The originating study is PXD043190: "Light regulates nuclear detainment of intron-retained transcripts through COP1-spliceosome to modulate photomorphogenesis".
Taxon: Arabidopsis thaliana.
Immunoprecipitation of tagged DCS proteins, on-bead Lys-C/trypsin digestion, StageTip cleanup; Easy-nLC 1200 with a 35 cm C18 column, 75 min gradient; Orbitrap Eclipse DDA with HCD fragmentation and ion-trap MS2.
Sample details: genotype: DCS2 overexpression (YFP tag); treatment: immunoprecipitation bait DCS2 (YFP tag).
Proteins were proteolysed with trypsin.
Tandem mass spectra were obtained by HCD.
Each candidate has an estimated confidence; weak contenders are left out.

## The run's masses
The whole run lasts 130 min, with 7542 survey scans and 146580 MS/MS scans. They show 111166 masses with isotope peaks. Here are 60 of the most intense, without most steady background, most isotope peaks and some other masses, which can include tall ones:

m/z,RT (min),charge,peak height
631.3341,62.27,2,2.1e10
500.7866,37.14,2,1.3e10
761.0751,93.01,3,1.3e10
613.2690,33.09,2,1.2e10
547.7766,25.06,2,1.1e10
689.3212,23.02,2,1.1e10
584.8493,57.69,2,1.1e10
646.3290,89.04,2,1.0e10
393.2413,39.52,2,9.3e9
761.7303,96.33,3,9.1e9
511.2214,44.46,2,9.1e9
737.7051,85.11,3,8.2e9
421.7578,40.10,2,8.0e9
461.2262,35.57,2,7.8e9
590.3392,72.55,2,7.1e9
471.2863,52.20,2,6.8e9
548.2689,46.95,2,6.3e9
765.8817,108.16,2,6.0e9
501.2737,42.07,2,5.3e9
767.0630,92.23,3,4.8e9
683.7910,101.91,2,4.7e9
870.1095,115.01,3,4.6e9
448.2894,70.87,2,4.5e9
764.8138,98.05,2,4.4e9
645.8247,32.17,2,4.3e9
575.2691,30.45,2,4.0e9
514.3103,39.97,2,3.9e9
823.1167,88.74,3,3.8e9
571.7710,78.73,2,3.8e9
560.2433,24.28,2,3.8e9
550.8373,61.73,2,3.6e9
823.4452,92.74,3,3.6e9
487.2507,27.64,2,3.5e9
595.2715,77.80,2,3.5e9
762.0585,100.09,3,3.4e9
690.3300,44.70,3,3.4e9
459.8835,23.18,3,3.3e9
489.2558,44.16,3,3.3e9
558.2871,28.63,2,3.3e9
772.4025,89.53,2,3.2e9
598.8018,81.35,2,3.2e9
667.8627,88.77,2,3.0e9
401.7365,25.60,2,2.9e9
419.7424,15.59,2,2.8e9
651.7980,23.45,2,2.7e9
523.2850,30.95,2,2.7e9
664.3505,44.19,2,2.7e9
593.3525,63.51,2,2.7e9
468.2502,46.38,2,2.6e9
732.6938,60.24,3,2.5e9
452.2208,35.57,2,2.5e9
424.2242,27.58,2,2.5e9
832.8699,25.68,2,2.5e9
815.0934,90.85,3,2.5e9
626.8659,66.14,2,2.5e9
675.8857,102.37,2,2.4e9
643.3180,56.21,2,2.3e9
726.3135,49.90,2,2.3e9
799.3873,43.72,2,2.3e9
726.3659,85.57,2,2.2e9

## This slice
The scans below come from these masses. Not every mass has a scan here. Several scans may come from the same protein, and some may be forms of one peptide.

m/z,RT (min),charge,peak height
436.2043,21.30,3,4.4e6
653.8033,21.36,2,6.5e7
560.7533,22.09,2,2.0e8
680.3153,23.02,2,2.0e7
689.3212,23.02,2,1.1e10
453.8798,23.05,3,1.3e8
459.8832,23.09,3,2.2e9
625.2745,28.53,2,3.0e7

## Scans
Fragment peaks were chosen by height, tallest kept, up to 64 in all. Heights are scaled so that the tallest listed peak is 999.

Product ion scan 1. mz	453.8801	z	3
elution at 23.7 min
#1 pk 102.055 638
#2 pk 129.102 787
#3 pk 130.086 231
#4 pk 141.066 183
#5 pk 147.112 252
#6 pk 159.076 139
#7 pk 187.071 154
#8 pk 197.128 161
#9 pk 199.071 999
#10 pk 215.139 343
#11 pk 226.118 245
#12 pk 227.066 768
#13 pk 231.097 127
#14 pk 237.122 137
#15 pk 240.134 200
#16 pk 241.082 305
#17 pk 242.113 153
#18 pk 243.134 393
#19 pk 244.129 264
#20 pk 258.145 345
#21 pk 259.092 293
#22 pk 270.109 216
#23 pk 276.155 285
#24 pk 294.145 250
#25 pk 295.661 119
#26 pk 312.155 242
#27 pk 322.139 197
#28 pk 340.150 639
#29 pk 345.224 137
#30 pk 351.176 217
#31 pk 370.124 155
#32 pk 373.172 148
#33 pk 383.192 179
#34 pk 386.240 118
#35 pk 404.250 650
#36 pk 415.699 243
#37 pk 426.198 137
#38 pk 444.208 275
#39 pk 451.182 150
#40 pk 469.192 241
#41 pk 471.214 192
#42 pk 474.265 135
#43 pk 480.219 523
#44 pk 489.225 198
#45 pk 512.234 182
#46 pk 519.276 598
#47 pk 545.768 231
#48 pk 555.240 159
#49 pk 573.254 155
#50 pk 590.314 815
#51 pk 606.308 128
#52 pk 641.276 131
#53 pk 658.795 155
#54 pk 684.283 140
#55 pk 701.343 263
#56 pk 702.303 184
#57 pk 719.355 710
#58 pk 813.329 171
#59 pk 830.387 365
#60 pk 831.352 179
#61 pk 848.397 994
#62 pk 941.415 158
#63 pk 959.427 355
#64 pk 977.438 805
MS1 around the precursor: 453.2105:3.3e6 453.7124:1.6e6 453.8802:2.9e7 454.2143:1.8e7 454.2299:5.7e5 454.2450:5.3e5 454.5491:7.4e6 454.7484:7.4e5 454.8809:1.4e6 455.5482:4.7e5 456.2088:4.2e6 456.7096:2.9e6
First choice: ASE[-18.0106]LEEEADKEK, uncertain or AS[-18.0106]ELEEEADKEK, outside chance or ASELE[-18.0106]EEADKEK, outside chance or ASELEE[-18.0106]EADKEK, outside chance
The peaks do not settle the modification site.
Protein: DEAD-box ATP-dependent RNA helicase 35 (RH35, Q9LU46)
Matched peaks (first sequence):
102.055	imm. E
129.102	y1-H2O
130.086	y1-NH3
141.066	b2-H2O
147.112	y1
159.076	b2
187.071	int. AD
199.071	int. SE[-18.0106]
215.139	int. LE-CO
231.097	int. EE-CO
241.082	int. EE-H2O
242.113	a3
243.134	int. LE
244.129	int. DK
258.145	y2-H2O
259.092	int. EE
270.109	b3
276.155	y2
294.145	int. SE[-18.0106]L-H2O
295.661	y5^2
312.155	int. SE[-18.0106]L
351.176	y6-H2O^2
373.172	int. DKE
383.192	b4
386.240	y3-H2O
404.250	y3
415.699	y7-H2O^2
444.208	int. EADK
480.219	y8-H2O^2
489.225	y8^2
512.234	b5
519.276	y4
545.768	y9^2
590.314	y5
641.276	b6
701.343	y6-H2O
719.355	y6
830.387	y7-H2O
848.397	y7
959.427	y8-H2O
977.438	y8

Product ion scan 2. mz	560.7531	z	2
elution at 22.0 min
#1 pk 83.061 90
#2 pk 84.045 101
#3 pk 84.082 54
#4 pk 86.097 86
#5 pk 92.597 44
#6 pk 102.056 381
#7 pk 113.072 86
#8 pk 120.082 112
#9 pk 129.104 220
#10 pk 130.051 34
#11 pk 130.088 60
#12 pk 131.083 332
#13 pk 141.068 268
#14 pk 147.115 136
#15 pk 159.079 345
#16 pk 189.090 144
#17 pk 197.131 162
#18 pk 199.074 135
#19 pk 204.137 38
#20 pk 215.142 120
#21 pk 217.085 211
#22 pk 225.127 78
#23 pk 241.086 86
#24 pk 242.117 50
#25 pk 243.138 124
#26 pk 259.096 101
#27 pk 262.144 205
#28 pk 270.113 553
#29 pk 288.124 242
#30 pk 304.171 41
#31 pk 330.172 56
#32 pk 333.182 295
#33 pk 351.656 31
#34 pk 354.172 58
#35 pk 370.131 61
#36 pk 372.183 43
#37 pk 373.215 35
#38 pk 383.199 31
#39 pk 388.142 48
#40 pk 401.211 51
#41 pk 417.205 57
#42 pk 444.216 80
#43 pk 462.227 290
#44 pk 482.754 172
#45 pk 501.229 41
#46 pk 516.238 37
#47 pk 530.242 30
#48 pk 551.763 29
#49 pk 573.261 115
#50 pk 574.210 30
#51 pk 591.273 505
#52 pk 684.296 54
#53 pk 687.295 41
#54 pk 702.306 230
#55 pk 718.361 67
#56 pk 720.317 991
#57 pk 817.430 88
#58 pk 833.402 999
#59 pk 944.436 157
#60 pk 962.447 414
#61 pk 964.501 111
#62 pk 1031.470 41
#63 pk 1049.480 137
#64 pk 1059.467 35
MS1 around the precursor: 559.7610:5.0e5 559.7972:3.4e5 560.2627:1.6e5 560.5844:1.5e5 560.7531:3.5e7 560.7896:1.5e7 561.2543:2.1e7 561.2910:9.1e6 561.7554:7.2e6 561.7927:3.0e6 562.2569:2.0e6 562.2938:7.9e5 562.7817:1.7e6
First choice: ASELEEEADK, secure
Protein: DEAD-box ATP-dependent RNA helicase 35 (RH35, Q9LU46)
Matched peaks:
84.045	imm. E-H2O
84.082	imm. K-NH3
86.097	imm. L/I
102.056	imm. E
129.104	y1-H2O
130.088	y1-NH3
131.083	a2
141.068	b2-H2O
147.115	y1
159.079	b2
189.090	int. SE-CO
199.074	int. SE-H2O
215.142	int. EL-CO
217.085	int. SE
225.127	int. EL-H2O
241.086	int. EE-H2O
243.138	int. EL
259.096	int. EE
262.144	y2
270.113	b3-H2O
288.124	b3
330.172	int. SEL
333.182	y3
351.656	y6-H2O^2
354.172	int. ELE-H2O
370.131	int. EEE-H2O
372.183	int. ELE
373.215	a4
383.199	b4-H2O
388.142	int. EEE
401.211	b4
417.205	y7^2
444.216	y4-H2O
462.227	y4
501.229	int. ELEE
516.238	y9-H2O^2
551.763	prec-H2O^2
573.261	y5-H2O
591.273	y5
702.306	y6-H2O
720.317	y6
833.402	y7
944.436	y8-H2O
962.447	y8
1031.470	y9-H2O
1049.480	y9

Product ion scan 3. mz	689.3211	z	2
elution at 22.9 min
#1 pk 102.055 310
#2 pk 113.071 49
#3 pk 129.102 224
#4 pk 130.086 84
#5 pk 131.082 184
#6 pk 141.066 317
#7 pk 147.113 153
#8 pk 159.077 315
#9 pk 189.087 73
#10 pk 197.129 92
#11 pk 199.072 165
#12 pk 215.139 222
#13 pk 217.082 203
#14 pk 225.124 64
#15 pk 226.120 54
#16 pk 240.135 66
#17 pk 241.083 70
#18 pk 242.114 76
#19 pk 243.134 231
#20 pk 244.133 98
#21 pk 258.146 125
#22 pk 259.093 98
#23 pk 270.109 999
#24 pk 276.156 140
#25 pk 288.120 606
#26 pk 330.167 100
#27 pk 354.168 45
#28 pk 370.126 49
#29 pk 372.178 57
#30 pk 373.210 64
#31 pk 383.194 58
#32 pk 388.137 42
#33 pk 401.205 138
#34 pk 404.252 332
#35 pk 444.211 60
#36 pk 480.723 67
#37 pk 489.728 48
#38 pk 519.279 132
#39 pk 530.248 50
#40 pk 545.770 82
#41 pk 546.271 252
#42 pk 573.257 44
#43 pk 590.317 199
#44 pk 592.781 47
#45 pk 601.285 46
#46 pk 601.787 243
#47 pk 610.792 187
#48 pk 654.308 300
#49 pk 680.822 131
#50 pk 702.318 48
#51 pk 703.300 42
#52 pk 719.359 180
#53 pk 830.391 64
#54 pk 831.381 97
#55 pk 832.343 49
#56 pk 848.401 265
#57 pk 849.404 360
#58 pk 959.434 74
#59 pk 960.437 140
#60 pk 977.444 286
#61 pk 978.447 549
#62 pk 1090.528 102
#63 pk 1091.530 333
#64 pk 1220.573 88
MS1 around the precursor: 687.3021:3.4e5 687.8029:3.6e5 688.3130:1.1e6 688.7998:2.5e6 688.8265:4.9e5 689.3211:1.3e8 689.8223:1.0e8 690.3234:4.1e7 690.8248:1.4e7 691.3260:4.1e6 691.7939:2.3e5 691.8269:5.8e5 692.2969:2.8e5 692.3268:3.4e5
Against scan 2, this peptide measures about 257.14 Da heavier. Shared peaks include scan 2's b2, b3, b4 and y1. Shifted by that mass: scan 2's y2 to 519.279 (y4 here), y3 to 590.317 (y5 here), y4 to 719.359 (y6 here), y5 to 848.401 (y7 here), y6 to 977.444 (y8 here).
First choice: ASELEEEADKEK, secure
Protein: DEAD-box ATP-dependent RNA helicase 35 (RH35, Q9LU46)
Matched peaks:
102.055	imm. E
129.102	y1-H2O
130.086	y1-NH3
131.082	a2
141.066	b2-H2O
147.113	y1
159.077	b2
189.087	int. SE-CO
199.072	int. SE-H2O
215.139	int. EL-CO
217.082	int. SE
225.124	int. EL-H2O
241.083	int. EE-H2O
243.134	int. EL
258.146	y2-H2O
259.093	int. EE
270.109	b3-H2O
276.156	y2
288.120	b3
330.167	int. SEL
354.168	int. ELE-H2O
370.126	int. EEE-H2O
372.178	int. ELE
373.210	a4
383.194	b4-H2O
388.137	int. EEE
401.205	b4
404.252	y3
444.211	int. EADK
519.279	y4
530.248	b5
545.770	y9^2
590.317	y5
601.285	y10-H2O^2
719.359	y6
830.391	y7-H2O
831.381	y7-NH3
848.401	y7
959.434	y8-H2O
977.444	y8
1090.528	y9

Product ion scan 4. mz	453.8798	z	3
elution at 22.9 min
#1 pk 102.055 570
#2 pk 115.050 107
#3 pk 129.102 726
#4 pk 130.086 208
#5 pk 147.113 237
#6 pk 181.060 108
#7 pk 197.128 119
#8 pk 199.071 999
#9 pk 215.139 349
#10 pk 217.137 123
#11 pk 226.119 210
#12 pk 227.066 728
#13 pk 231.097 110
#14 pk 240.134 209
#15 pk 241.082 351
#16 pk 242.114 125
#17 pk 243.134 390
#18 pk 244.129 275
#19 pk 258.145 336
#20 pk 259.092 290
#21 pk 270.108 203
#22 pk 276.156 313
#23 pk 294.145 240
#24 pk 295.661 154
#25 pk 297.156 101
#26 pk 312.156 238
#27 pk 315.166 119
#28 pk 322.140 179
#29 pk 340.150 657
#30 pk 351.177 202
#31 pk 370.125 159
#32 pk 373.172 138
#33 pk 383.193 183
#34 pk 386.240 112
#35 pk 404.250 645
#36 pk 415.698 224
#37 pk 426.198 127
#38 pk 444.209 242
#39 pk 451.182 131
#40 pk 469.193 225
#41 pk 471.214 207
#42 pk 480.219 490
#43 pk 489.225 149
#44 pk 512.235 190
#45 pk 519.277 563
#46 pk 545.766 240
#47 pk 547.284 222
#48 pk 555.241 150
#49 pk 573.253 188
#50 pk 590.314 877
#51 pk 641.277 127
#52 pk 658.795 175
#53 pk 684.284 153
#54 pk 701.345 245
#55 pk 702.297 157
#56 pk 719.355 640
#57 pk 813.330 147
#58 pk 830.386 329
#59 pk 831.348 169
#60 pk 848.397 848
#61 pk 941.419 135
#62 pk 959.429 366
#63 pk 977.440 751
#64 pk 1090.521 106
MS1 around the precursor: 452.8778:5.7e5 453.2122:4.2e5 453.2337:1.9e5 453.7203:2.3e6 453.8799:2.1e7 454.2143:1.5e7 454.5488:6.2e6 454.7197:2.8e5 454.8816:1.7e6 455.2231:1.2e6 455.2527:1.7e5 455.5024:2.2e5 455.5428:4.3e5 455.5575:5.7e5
Against scan 3, this peptide measures about 18.01 Da lighter. The peaks in common include scan 3's y3, y4, y5, y6, y7, y8, y9 and y9^2. Moved by the same mass: that scan's b3 to 270.108, b4 to 383.193, b5 to 512.235.
First choice: AS[-18.0106]ELEEEADKEK, uncertain or ASE[-18.0106]LEEEADKEK, outside chance
The peaks do not settle the modification site.
Protein: DEAD-box ATP-dependent RNA helicase 35 (RH35, Q9LU46)
Matched peaks (first sequence):
102.055	imm. E
129.102	y1-H2O
130.086	y1-NH3
147.113	y1
181.060	int. S[-18.0106]E-H2O
199.071	int. S[-18.0106]E
215.139	int. EL-CO
231.097	int. EE-CO
241.082	int. EE-H2O
242.114	a3
243.134	int. EL
244.129	int. DK
258.145	y2-H2O
259.092	int. EE
270.108	b3
276.156	y2
294.145	int. S[-18.0106]EL-H2O
295.661	y5^2
312.156	int. S[-18.0106]EL
315.166	int. ADK
351.177	y6-H2O^2
373.172	int. DKE
383.193	b4
386.240	y3-H2O
404.250	y3
415.698	y7-H2O^2
444.209	int. EADK
480.219	y8-H2O^2
489.225	y8^2
512.235	b5
519.277	y4
545.766	y9^2
590.314	y5
641.277	b6
701.345	y6-H2O
719.355	y6
830.386	y7-H2O
848.397	y7
959.429	y8-H2O
977.440	y8
1090.521	y9

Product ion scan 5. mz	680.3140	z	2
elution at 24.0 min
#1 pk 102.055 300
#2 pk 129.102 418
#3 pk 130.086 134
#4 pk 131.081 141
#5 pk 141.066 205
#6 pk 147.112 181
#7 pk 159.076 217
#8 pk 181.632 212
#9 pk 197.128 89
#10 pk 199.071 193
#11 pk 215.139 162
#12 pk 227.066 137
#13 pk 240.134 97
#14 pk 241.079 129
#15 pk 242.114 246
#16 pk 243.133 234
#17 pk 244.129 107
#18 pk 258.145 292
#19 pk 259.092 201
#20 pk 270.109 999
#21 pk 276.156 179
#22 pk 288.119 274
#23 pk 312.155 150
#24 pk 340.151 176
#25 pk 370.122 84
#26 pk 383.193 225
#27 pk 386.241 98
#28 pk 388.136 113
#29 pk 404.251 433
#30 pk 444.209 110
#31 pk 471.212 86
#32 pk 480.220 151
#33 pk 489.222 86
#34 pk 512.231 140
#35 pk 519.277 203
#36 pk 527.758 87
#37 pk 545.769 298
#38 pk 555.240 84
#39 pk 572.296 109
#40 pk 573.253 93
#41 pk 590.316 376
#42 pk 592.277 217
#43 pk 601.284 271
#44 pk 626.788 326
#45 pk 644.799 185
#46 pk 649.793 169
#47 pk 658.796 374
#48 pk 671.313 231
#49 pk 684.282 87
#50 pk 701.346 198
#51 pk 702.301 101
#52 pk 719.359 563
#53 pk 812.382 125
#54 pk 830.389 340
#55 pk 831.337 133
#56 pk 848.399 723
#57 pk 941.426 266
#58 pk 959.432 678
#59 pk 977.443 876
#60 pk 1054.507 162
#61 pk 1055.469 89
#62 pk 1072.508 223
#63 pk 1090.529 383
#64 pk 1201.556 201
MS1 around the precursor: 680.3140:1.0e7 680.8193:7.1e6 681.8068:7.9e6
Compared with scan 3, the neutral mass is about 18.01 Da lighter. Shared peaks include scan 3's y3, y4, y5, y6, y7, y8, y9 and y9^2. Moved by the same mass: that scan's b3 to 270.109, b4 to 383.193, b5 to 512.231.
First choice: ASE[-18.0106]LEEEADKEK, favoured or ASELE[-18.0106]EEADKEK, outside chance
The peaks do not settle the modification site.
Protein: DEAD-box ATP-dependent RNA helicase 35 (RH35, Q9LU46)
Matched peaks (first sequence):
102.055	imm. E
129.102	y1-H2O
130.086	y1-NH3
131.081	a2
141.066	b2-H2O
147.112	y1
159.076	b2
199.071	int. SE[-18.0106]
215.139	int. LE-CO
242.114	a3
243.133	int. LE
244.129	int. DK
258.145	y2-H2O
259.092	int. EE
270.109	b3
276.156	y2
312.155	int. SE[-18.0106]L
370.122	int. EEE-H2O
383.193	b4
386.241	y3-H2O
388.136	int. EEE
404.251	y3
444.209	int. EADK
480.220	y8-H2O^2
489.222	y8^2
512.231	b5
519.277	y4
545.769	y9^2
590.316	y5
592.277	y10-H2O^2
601.284	y10^2
644.799	y11^2
671.313	prec-H2O^2
701.346	y6-H2O
719.359	y6
830.389	y7-H2O
848.399	y7
959.432	y8-H2O
977.443	y8
1072.508	y9-H2O
1090.529	y9
1201.556	y10

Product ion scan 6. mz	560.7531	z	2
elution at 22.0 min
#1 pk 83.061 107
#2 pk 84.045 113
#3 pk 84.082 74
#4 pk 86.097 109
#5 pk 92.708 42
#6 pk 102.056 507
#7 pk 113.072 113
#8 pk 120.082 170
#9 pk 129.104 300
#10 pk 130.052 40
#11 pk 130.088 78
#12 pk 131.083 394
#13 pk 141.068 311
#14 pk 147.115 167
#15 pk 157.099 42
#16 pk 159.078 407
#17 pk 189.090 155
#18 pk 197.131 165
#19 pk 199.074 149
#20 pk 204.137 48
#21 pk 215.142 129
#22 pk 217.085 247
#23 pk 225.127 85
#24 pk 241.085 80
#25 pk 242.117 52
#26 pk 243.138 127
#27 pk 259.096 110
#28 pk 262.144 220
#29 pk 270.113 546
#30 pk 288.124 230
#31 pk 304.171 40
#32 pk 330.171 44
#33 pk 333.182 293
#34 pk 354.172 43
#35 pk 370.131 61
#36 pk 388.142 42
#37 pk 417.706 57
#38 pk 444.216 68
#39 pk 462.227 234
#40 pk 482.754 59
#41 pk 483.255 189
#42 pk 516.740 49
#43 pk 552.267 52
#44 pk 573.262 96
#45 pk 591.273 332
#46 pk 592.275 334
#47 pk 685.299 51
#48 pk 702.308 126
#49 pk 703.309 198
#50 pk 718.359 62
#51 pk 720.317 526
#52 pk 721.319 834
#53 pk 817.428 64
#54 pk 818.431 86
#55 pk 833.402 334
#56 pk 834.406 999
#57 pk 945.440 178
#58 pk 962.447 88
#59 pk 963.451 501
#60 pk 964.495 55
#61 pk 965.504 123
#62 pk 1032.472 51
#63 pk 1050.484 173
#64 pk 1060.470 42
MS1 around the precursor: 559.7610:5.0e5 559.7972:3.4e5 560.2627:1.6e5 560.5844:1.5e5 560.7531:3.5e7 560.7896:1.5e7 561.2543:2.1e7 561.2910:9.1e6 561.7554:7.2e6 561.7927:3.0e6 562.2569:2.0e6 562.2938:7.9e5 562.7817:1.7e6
The same precursor as scan 2 and at about the same time. The peaks in common include scan 2's y1, y2, y3, y4, y5, y6, y7 and y8.
First choice: ASELEEEADK, secure
Protein: DEAD-box ATP-dependent RNA helicase 35 (RH35, Q9LU46)
Matched peaks:
84.045	imm. E-H2O
84.082	imm. K-NH3
86.097	imm. L/I
102.056	imm. E
129.104	y1-H2O
130.088	y1-NH3
131.083	a2
141.068	b2-H2O
147.115	y1
159.078	b2
262.144	y2
270.113	b3-H2O
288.124	b3
330.171	int. SEL
333.182	y3
370.131	int. EEE-H2O
388.142	int. EEE
444.216	y4-H2O
462.227	y4
573.262	y5-H2O
591.273	y5
702.308	y6-H2O
720.317	y6
833.402	y7
962.447	y8

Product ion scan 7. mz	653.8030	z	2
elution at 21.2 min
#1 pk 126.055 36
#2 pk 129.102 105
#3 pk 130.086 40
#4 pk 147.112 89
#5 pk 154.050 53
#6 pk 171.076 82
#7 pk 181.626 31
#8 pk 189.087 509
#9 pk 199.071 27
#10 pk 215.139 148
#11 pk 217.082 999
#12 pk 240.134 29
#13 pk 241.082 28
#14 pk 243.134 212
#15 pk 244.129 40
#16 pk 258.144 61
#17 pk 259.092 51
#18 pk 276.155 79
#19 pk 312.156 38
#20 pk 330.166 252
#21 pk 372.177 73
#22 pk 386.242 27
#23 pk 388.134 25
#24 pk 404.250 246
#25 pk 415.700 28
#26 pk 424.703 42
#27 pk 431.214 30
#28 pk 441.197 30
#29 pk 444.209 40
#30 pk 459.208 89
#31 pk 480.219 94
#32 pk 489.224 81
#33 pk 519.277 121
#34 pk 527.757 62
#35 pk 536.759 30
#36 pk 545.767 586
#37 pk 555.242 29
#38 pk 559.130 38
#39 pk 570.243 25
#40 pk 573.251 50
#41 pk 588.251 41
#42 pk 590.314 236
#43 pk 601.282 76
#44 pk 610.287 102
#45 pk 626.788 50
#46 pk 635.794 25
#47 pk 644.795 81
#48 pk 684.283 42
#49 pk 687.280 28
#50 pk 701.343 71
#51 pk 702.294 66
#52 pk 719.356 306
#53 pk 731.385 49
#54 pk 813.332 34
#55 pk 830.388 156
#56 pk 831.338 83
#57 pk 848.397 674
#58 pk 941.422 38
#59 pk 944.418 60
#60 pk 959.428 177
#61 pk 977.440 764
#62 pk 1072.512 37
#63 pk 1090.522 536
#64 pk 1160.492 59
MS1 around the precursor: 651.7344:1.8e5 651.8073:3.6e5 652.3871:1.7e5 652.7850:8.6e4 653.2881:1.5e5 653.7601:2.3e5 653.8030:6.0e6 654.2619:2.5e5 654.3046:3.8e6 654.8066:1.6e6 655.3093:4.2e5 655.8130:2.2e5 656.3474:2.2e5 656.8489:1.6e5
Relative to scan 3, the neutral mass is about 71.04 Da lighter. Recurring here: that scan's y3, y4, y5, y6, y7, y8, y9 and y9^2. Moved by the same mass: that scan's b3 to 217.082 (b2 here), b4 to 330.166 (b3 here), b5 to 459.208 (b4 here).
First choice: SELEEEADKEK, secure
Protein: DEAD-box ATP-dependent RNA helicase 35 (RH35, Q9LU46)
Matched peaks:
129.102	y1-H2O
130.086	y1-NH3
147.112	y1
189.087	a2
199.071	b2-H2O
215.139	int. EL-CO
217.082	b2
241.082	int. EE-H2O
243.134	int. EL
244.129	int. DK
258.144	y2-H2O
259.092	int. EE
276.155	y2
312.156	b3-H2O
330.166	b3
372.177	int. ELE
386.242	y3-H2O
388.134	int. EEE
404.250	y3
415.700	y7-H2O^2
424.703	y7^2
431.214	a4
441.197	b4-H2O
444.209	int. EADK
459.208	b4
480.219	y8-H2O^2
489.224	y8^2
519.277	y4
536.759	y9-H2O^2
545.767	y9^2
570.243	b5-H2O
588.251	b5
590.314	y5
601.282	y10-H2O^2
610.287	y10^2
644.795	prec-H2O^2
701.343	y6-H2O
719.356	y6
830.388	y7-H2O
848.397	y7
959.428	y8-H2O
977.440	y8
1072.512	y9-H2O
1090.522	y9
1160.492	b10

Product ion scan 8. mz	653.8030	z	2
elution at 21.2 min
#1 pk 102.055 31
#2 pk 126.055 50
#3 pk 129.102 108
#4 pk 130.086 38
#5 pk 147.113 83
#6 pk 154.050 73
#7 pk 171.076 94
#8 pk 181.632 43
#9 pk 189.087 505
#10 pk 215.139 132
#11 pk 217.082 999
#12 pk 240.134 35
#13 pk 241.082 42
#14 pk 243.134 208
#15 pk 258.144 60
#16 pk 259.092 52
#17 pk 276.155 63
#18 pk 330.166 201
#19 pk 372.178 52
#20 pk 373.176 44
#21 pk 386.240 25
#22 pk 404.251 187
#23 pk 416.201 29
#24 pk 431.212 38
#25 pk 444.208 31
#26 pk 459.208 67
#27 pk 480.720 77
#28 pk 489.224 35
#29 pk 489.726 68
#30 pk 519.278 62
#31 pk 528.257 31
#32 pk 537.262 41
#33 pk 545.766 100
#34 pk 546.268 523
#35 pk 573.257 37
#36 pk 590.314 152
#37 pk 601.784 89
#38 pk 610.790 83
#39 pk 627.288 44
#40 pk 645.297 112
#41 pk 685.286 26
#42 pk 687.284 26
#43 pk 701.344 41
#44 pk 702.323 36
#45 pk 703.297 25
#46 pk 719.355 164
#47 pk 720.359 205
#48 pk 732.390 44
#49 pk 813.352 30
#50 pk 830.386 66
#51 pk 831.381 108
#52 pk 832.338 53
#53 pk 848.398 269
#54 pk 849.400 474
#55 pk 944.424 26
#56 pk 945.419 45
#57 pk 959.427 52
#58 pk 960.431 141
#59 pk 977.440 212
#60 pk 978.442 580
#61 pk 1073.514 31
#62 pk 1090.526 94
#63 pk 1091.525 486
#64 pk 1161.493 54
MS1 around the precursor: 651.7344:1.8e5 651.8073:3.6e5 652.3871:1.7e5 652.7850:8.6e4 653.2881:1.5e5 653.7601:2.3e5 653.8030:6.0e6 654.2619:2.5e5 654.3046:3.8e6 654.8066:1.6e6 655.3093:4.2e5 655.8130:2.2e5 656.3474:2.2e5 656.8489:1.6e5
The same precursor as scan 7 and at about the same time. The peaks in common include scan 7's y4, y5, y6, y7, y8, y8^2, y9 and y9^2.
First choice: SELEEEADKEK, secure
Protein: DEAD-box ATP-dependent RNA helicase 35 (RH35, Q9LU46)
Matched peaks:
102.055	imm. E
129.102	y1-H2O
130.086	y1-NH3
147.113	y1
189.087	a2
215.139	int. EL-CO
217.082	b2
241.082	int. EE-H2O
243.134	int. EL
258.144	y2-H2O
259.092	int. EE
276.155	y2
330.166	b3
372.178	int. ELE
386.240	y3-H2O
404.251	y3
431.212	a4
444.208	int. EADK
459.208	b4
489.224	y8^2
519.278	y4
545.766	y9^2
590.314	y5
701.344	y6-H2O
702.323	y6-NH3
719.355	y6
830.386	y7-H2O
848.398	y7
959.427	y8-H2O
977.440	y8
1090.526	y9

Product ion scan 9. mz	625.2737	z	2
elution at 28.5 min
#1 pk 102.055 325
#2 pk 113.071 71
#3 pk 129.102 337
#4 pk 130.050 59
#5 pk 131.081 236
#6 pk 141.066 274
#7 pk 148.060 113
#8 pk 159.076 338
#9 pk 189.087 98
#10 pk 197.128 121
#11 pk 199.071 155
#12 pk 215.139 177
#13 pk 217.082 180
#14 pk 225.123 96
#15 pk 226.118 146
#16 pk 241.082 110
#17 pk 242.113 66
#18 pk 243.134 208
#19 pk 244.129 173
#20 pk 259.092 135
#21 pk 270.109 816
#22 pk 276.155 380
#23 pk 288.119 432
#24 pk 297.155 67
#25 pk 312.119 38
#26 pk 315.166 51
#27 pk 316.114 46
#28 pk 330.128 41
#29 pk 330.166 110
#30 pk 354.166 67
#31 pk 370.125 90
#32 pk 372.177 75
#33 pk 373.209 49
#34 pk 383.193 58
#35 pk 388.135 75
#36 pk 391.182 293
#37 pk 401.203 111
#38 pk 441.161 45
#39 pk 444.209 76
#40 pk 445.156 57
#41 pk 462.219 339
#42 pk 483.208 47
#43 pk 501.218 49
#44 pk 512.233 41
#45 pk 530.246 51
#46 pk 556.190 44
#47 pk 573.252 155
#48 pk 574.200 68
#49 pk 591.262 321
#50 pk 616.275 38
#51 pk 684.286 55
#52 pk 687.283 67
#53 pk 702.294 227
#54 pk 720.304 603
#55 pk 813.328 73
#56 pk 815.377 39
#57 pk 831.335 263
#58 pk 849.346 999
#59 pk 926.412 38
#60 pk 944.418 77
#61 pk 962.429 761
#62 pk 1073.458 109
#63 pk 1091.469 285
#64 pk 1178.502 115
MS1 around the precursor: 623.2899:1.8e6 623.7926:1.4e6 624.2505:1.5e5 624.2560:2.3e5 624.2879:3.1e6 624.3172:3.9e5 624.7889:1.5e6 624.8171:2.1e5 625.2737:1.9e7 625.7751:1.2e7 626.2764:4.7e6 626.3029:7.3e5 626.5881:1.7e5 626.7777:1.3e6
Compared with scan 3, the neutral mass is about 128.09 Da lighter. Shared peaks include scan 3's b2, b3, b4 and b5. Moved by the same mass: that scan's y2 to 148.060 (y1 here), y3 to 276.155 (y2 here), y4 to 391.182 (y3 here), y5 to 462.219 (y4 here), y6 to 591.262 (y5 here).
First choice: ASELEEEADKE, secure
Protein: DEAD-box ATP-dependent RNA helicase 35 (RH35, Q9LU46)
Matched peaks:
102.055	imm. E
130.050	y1-H2O
131.081	a2
141.066	b2-H2O
148.060	y1
159.076	b2
189.087	int. SE-CO
199.071	int. SE-H2O
215.139	int. EL-CO
217.082	int. SE
225.123	int. EL-H2O
241.082	int. EE-H2O
243.134	int. EL
244.129	int. DK
259.092	int. EE
270.109	b3-H2O
276.155	y2
288.119	b3
312.119	int. EEA-H2O
315.166	int. ADK
316.114	int. EAD
330.128	int. EEA
330.166	int. SEL
354.166	int. ELE-H2O
370.125	int. EEE-H2O
372.177	int. ELE
373.209	a4
383.193	b4-H2O
388.135	int. EEE
391.182	y3
401.203	b4
444.209	y4-H2O
445.156	int. EEAD
462.219	y4
501.218	int. ELEE
512.233	b5-H2O
530.246	b5
573.252	y5-H2O
591.262	y5
616.275	prec-H2O^2
702.294	y6-H2O
720.304	y6
831.335	y7-H2O
849.346	y7
944.418	y8-H2O
962.429	y8
1073.458	y9-H2O
1091.469	y9
1178.502	y10

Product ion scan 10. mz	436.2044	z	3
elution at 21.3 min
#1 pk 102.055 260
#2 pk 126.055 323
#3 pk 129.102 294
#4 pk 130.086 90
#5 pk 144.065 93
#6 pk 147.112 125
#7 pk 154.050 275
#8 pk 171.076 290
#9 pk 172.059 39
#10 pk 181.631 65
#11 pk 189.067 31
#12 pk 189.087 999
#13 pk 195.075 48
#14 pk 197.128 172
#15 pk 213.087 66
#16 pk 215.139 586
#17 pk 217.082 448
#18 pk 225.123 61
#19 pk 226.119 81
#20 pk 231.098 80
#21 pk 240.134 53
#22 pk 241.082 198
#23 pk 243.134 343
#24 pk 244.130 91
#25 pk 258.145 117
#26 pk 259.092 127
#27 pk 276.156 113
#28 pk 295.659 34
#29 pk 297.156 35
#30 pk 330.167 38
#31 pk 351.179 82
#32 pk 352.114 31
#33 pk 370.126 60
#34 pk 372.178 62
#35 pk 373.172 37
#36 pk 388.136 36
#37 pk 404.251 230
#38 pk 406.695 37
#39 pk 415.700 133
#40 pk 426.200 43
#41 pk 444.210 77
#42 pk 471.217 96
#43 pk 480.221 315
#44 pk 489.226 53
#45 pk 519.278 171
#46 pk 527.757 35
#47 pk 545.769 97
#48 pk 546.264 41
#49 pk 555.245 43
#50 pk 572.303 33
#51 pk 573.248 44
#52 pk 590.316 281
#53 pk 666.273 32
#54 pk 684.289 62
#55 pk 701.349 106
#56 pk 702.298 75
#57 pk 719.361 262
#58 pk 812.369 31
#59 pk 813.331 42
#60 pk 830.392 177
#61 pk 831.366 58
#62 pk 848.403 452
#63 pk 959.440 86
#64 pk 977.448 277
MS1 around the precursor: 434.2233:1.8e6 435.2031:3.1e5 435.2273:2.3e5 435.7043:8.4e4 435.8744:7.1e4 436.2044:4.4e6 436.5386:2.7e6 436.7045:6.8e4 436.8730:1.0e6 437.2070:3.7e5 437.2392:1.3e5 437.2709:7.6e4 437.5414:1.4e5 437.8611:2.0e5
The same neutral mass as scan 7, in a different charge state and at about the same time. Shared peaks include scan 7's y3, y4, y5, y6, y7, y8, y8^2 and y9^2.
First choice: SELEEEADKEK, secure
Protein: DEAD-box ATP-dependent RNA helicase 35 (RH35, Q9LU46)
Matched peaks:
102.055	imm. E
129.102	y1-H2O
130.086	y1-NH3
147.112	y1
189.087	a2
215.139	int. EL-CO
217.082	b2
225.123	int. EL-H2O
231.098	int. EE-CO
241.082	int. EE-H2O
243.134	int. EL
244.130	int. DK
258.145	y2-H2O
259.092	int. EE
276.156	y2
295.659	y5^2
330.167	b3
351.179	y6-H2O^2
370.126	int. EEE-H2O
372.178	int. ELE
373.172	int. DKE
388.136	int. EEE
404.251	y3
415.700	y7-H2O^2
444.210	int. EADK
480.221	y8-H2O^2
489.226	y8^2
519.278	y4
545.769	y9^2
572.303	y5-H2O
590.316	y5
701.349	y6-H2O
719.361	y6
830.392	y7-H2O
831.366	y7-NH3
848.403	y7
959.440	y8-H2O
977.448	y8

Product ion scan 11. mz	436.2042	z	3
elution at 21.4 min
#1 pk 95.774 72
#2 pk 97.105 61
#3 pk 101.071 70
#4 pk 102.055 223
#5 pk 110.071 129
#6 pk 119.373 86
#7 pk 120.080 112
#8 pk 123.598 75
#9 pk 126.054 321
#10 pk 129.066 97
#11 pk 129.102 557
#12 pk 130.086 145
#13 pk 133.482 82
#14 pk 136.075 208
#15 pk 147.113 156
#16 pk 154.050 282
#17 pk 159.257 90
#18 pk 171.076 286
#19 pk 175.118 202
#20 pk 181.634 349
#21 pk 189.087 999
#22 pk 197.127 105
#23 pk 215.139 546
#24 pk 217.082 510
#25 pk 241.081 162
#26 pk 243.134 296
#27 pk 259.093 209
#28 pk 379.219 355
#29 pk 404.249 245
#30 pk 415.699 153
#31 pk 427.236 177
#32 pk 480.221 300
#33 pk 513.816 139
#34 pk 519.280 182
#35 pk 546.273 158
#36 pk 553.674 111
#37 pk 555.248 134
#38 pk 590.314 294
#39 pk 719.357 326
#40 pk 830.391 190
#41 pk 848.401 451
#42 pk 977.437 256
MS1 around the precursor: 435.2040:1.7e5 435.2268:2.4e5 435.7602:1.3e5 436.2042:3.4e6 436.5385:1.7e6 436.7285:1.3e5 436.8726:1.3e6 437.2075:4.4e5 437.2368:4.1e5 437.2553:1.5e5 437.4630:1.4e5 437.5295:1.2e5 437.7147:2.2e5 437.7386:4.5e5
Same precursor as scan 10 and at about the same time. The peaks in common include that scan's b2, y1, y3, y4, y5, y6, y7 and y8.
First choice: SELEEEADKEK, secure
Protein: DEAD-box ATP-dependent RNA helicase 35 (RH35, Q9LU46)
Matched peaks:
102.055	imm. E
129.102	y1-H2O
130.086	y1-NH3
147.113	y1
189.087	a2
215.139	int. EL-CO
217.082	b2
241.081	int. EE-H2O
243.134	int. EL
259.093	int. EE
404.249	y3
415.699	y7-H2O^2
480.221	y8-H2O^2
519.280	y4
590.314	y5
719.357	y6
830.391	y7-H2O
848.401	y7
977.437	y8

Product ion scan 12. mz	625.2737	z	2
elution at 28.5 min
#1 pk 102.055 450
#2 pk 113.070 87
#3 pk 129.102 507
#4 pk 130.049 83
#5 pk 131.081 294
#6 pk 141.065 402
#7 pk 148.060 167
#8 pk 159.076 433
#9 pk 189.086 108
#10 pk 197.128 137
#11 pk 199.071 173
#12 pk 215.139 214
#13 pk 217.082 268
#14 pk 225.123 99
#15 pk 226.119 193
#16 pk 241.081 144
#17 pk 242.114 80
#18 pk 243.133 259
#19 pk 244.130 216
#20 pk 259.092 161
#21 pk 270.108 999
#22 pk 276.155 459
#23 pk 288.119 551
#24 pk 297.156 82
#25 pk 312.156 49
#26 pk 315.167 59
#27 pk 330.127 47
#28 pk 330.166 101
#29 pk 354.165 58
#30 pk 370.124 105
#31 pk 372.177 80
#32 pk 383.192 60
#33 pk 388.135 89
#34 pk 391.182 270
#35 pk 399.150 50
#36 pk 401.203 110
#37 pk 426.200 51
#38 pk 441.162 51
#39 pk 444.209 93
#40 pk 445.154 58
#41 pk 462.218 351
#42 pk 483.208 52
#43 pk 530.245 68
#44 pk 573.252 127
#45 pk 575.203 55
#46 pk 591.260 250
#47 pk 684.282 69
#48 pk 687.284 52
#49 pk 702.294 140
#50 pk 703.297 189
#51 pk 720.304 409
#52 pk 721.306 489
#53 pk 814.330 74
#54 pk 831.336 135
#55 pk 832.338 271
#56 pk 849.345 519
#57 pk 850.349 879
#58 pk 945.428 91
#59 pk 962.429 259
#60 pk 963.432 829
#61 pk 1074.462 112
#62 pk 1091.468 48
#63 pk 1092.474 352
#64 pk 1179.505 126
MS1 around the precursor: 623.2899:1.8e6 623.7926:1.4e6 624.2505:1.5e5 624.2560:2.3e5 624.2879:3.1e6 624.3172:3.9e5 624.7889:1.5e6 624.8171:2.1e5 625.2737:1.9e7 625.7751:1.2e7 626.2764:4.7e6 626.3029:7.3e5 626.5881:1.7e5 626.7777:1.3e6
Same precursor as scan 9 and at about the same time. Recurring here: scan 9's y2, y3, y4, y5, y6, y7, y8 and y9.
First choice: ASELEEEADKE, secure
Protein: DEAD-box ATP-dependent RNA helicase 35 (RH35, Q9LU46)
Matched peaks:
102.055	imm. E
130.049	y1-H2O
131.081	a2
141.065	b2-H2O
148.060	y1
159.076	b2
189.086	int. SE-CO
199.071	int. SE-H2O
215.139	int. EL-CO
217.082	int. SE
225.123	int. EL-H2O
241.081	int. EE-H2O
243.133	int. EL
244.130	int. DK
259.092	int. EE
270.108	b3-H2O
276.155	y2
288.119	b3
312.156	int. SEL-H2O
315.167	int. ADK
330.127	int. EEA
330.166	int. SEL
354.165	int. ELE-H2O
370.124	int. EEE-H2O
372.177	int. ELE
383.192	b4-H2O
388.135	int. EEE
391.182	y3
401.203	b4
444.209	y4-H2O
445.154	int. EEAD
462.218	y4
530.245	b5
573.252	y5-H2O
591.260	y5
702.294	y6-H2O
720.304	y6
831.336	y7-H2O
849.345	y7
962.429	y8
1091.468	y9

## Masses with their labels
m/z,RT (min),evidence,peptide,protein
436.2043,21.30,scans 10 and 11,SELEEEADKEK,RH35
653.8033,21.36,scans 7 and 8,SELEEEADKEK,RH35
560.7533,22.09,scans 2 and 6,ASELEEEADK,RH35
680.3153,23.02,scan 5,ASE[-18.0106]LEEEADKEK (site uncertain),RH35
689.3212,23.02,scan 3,ASELEEEADKEK,RH35
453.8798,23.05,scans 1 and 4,ASE[-18.0106]LEEEADKEK (site uncertain),RH35
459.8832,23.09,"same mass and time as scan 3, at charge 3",ASELEEEADKEK,RH35
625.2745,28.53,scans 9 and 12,ASELEEEADKE,RH35

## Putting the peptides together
- Scans 1, 2, 3, 4, 5, 6, 7, 8, 9, 10, 11 and 12: 4 peptides of DEAD-box ATP-dependent RNA helicase 35 (RH35, Q9LU46). These scans cover residues 35-46 of its 591 residues.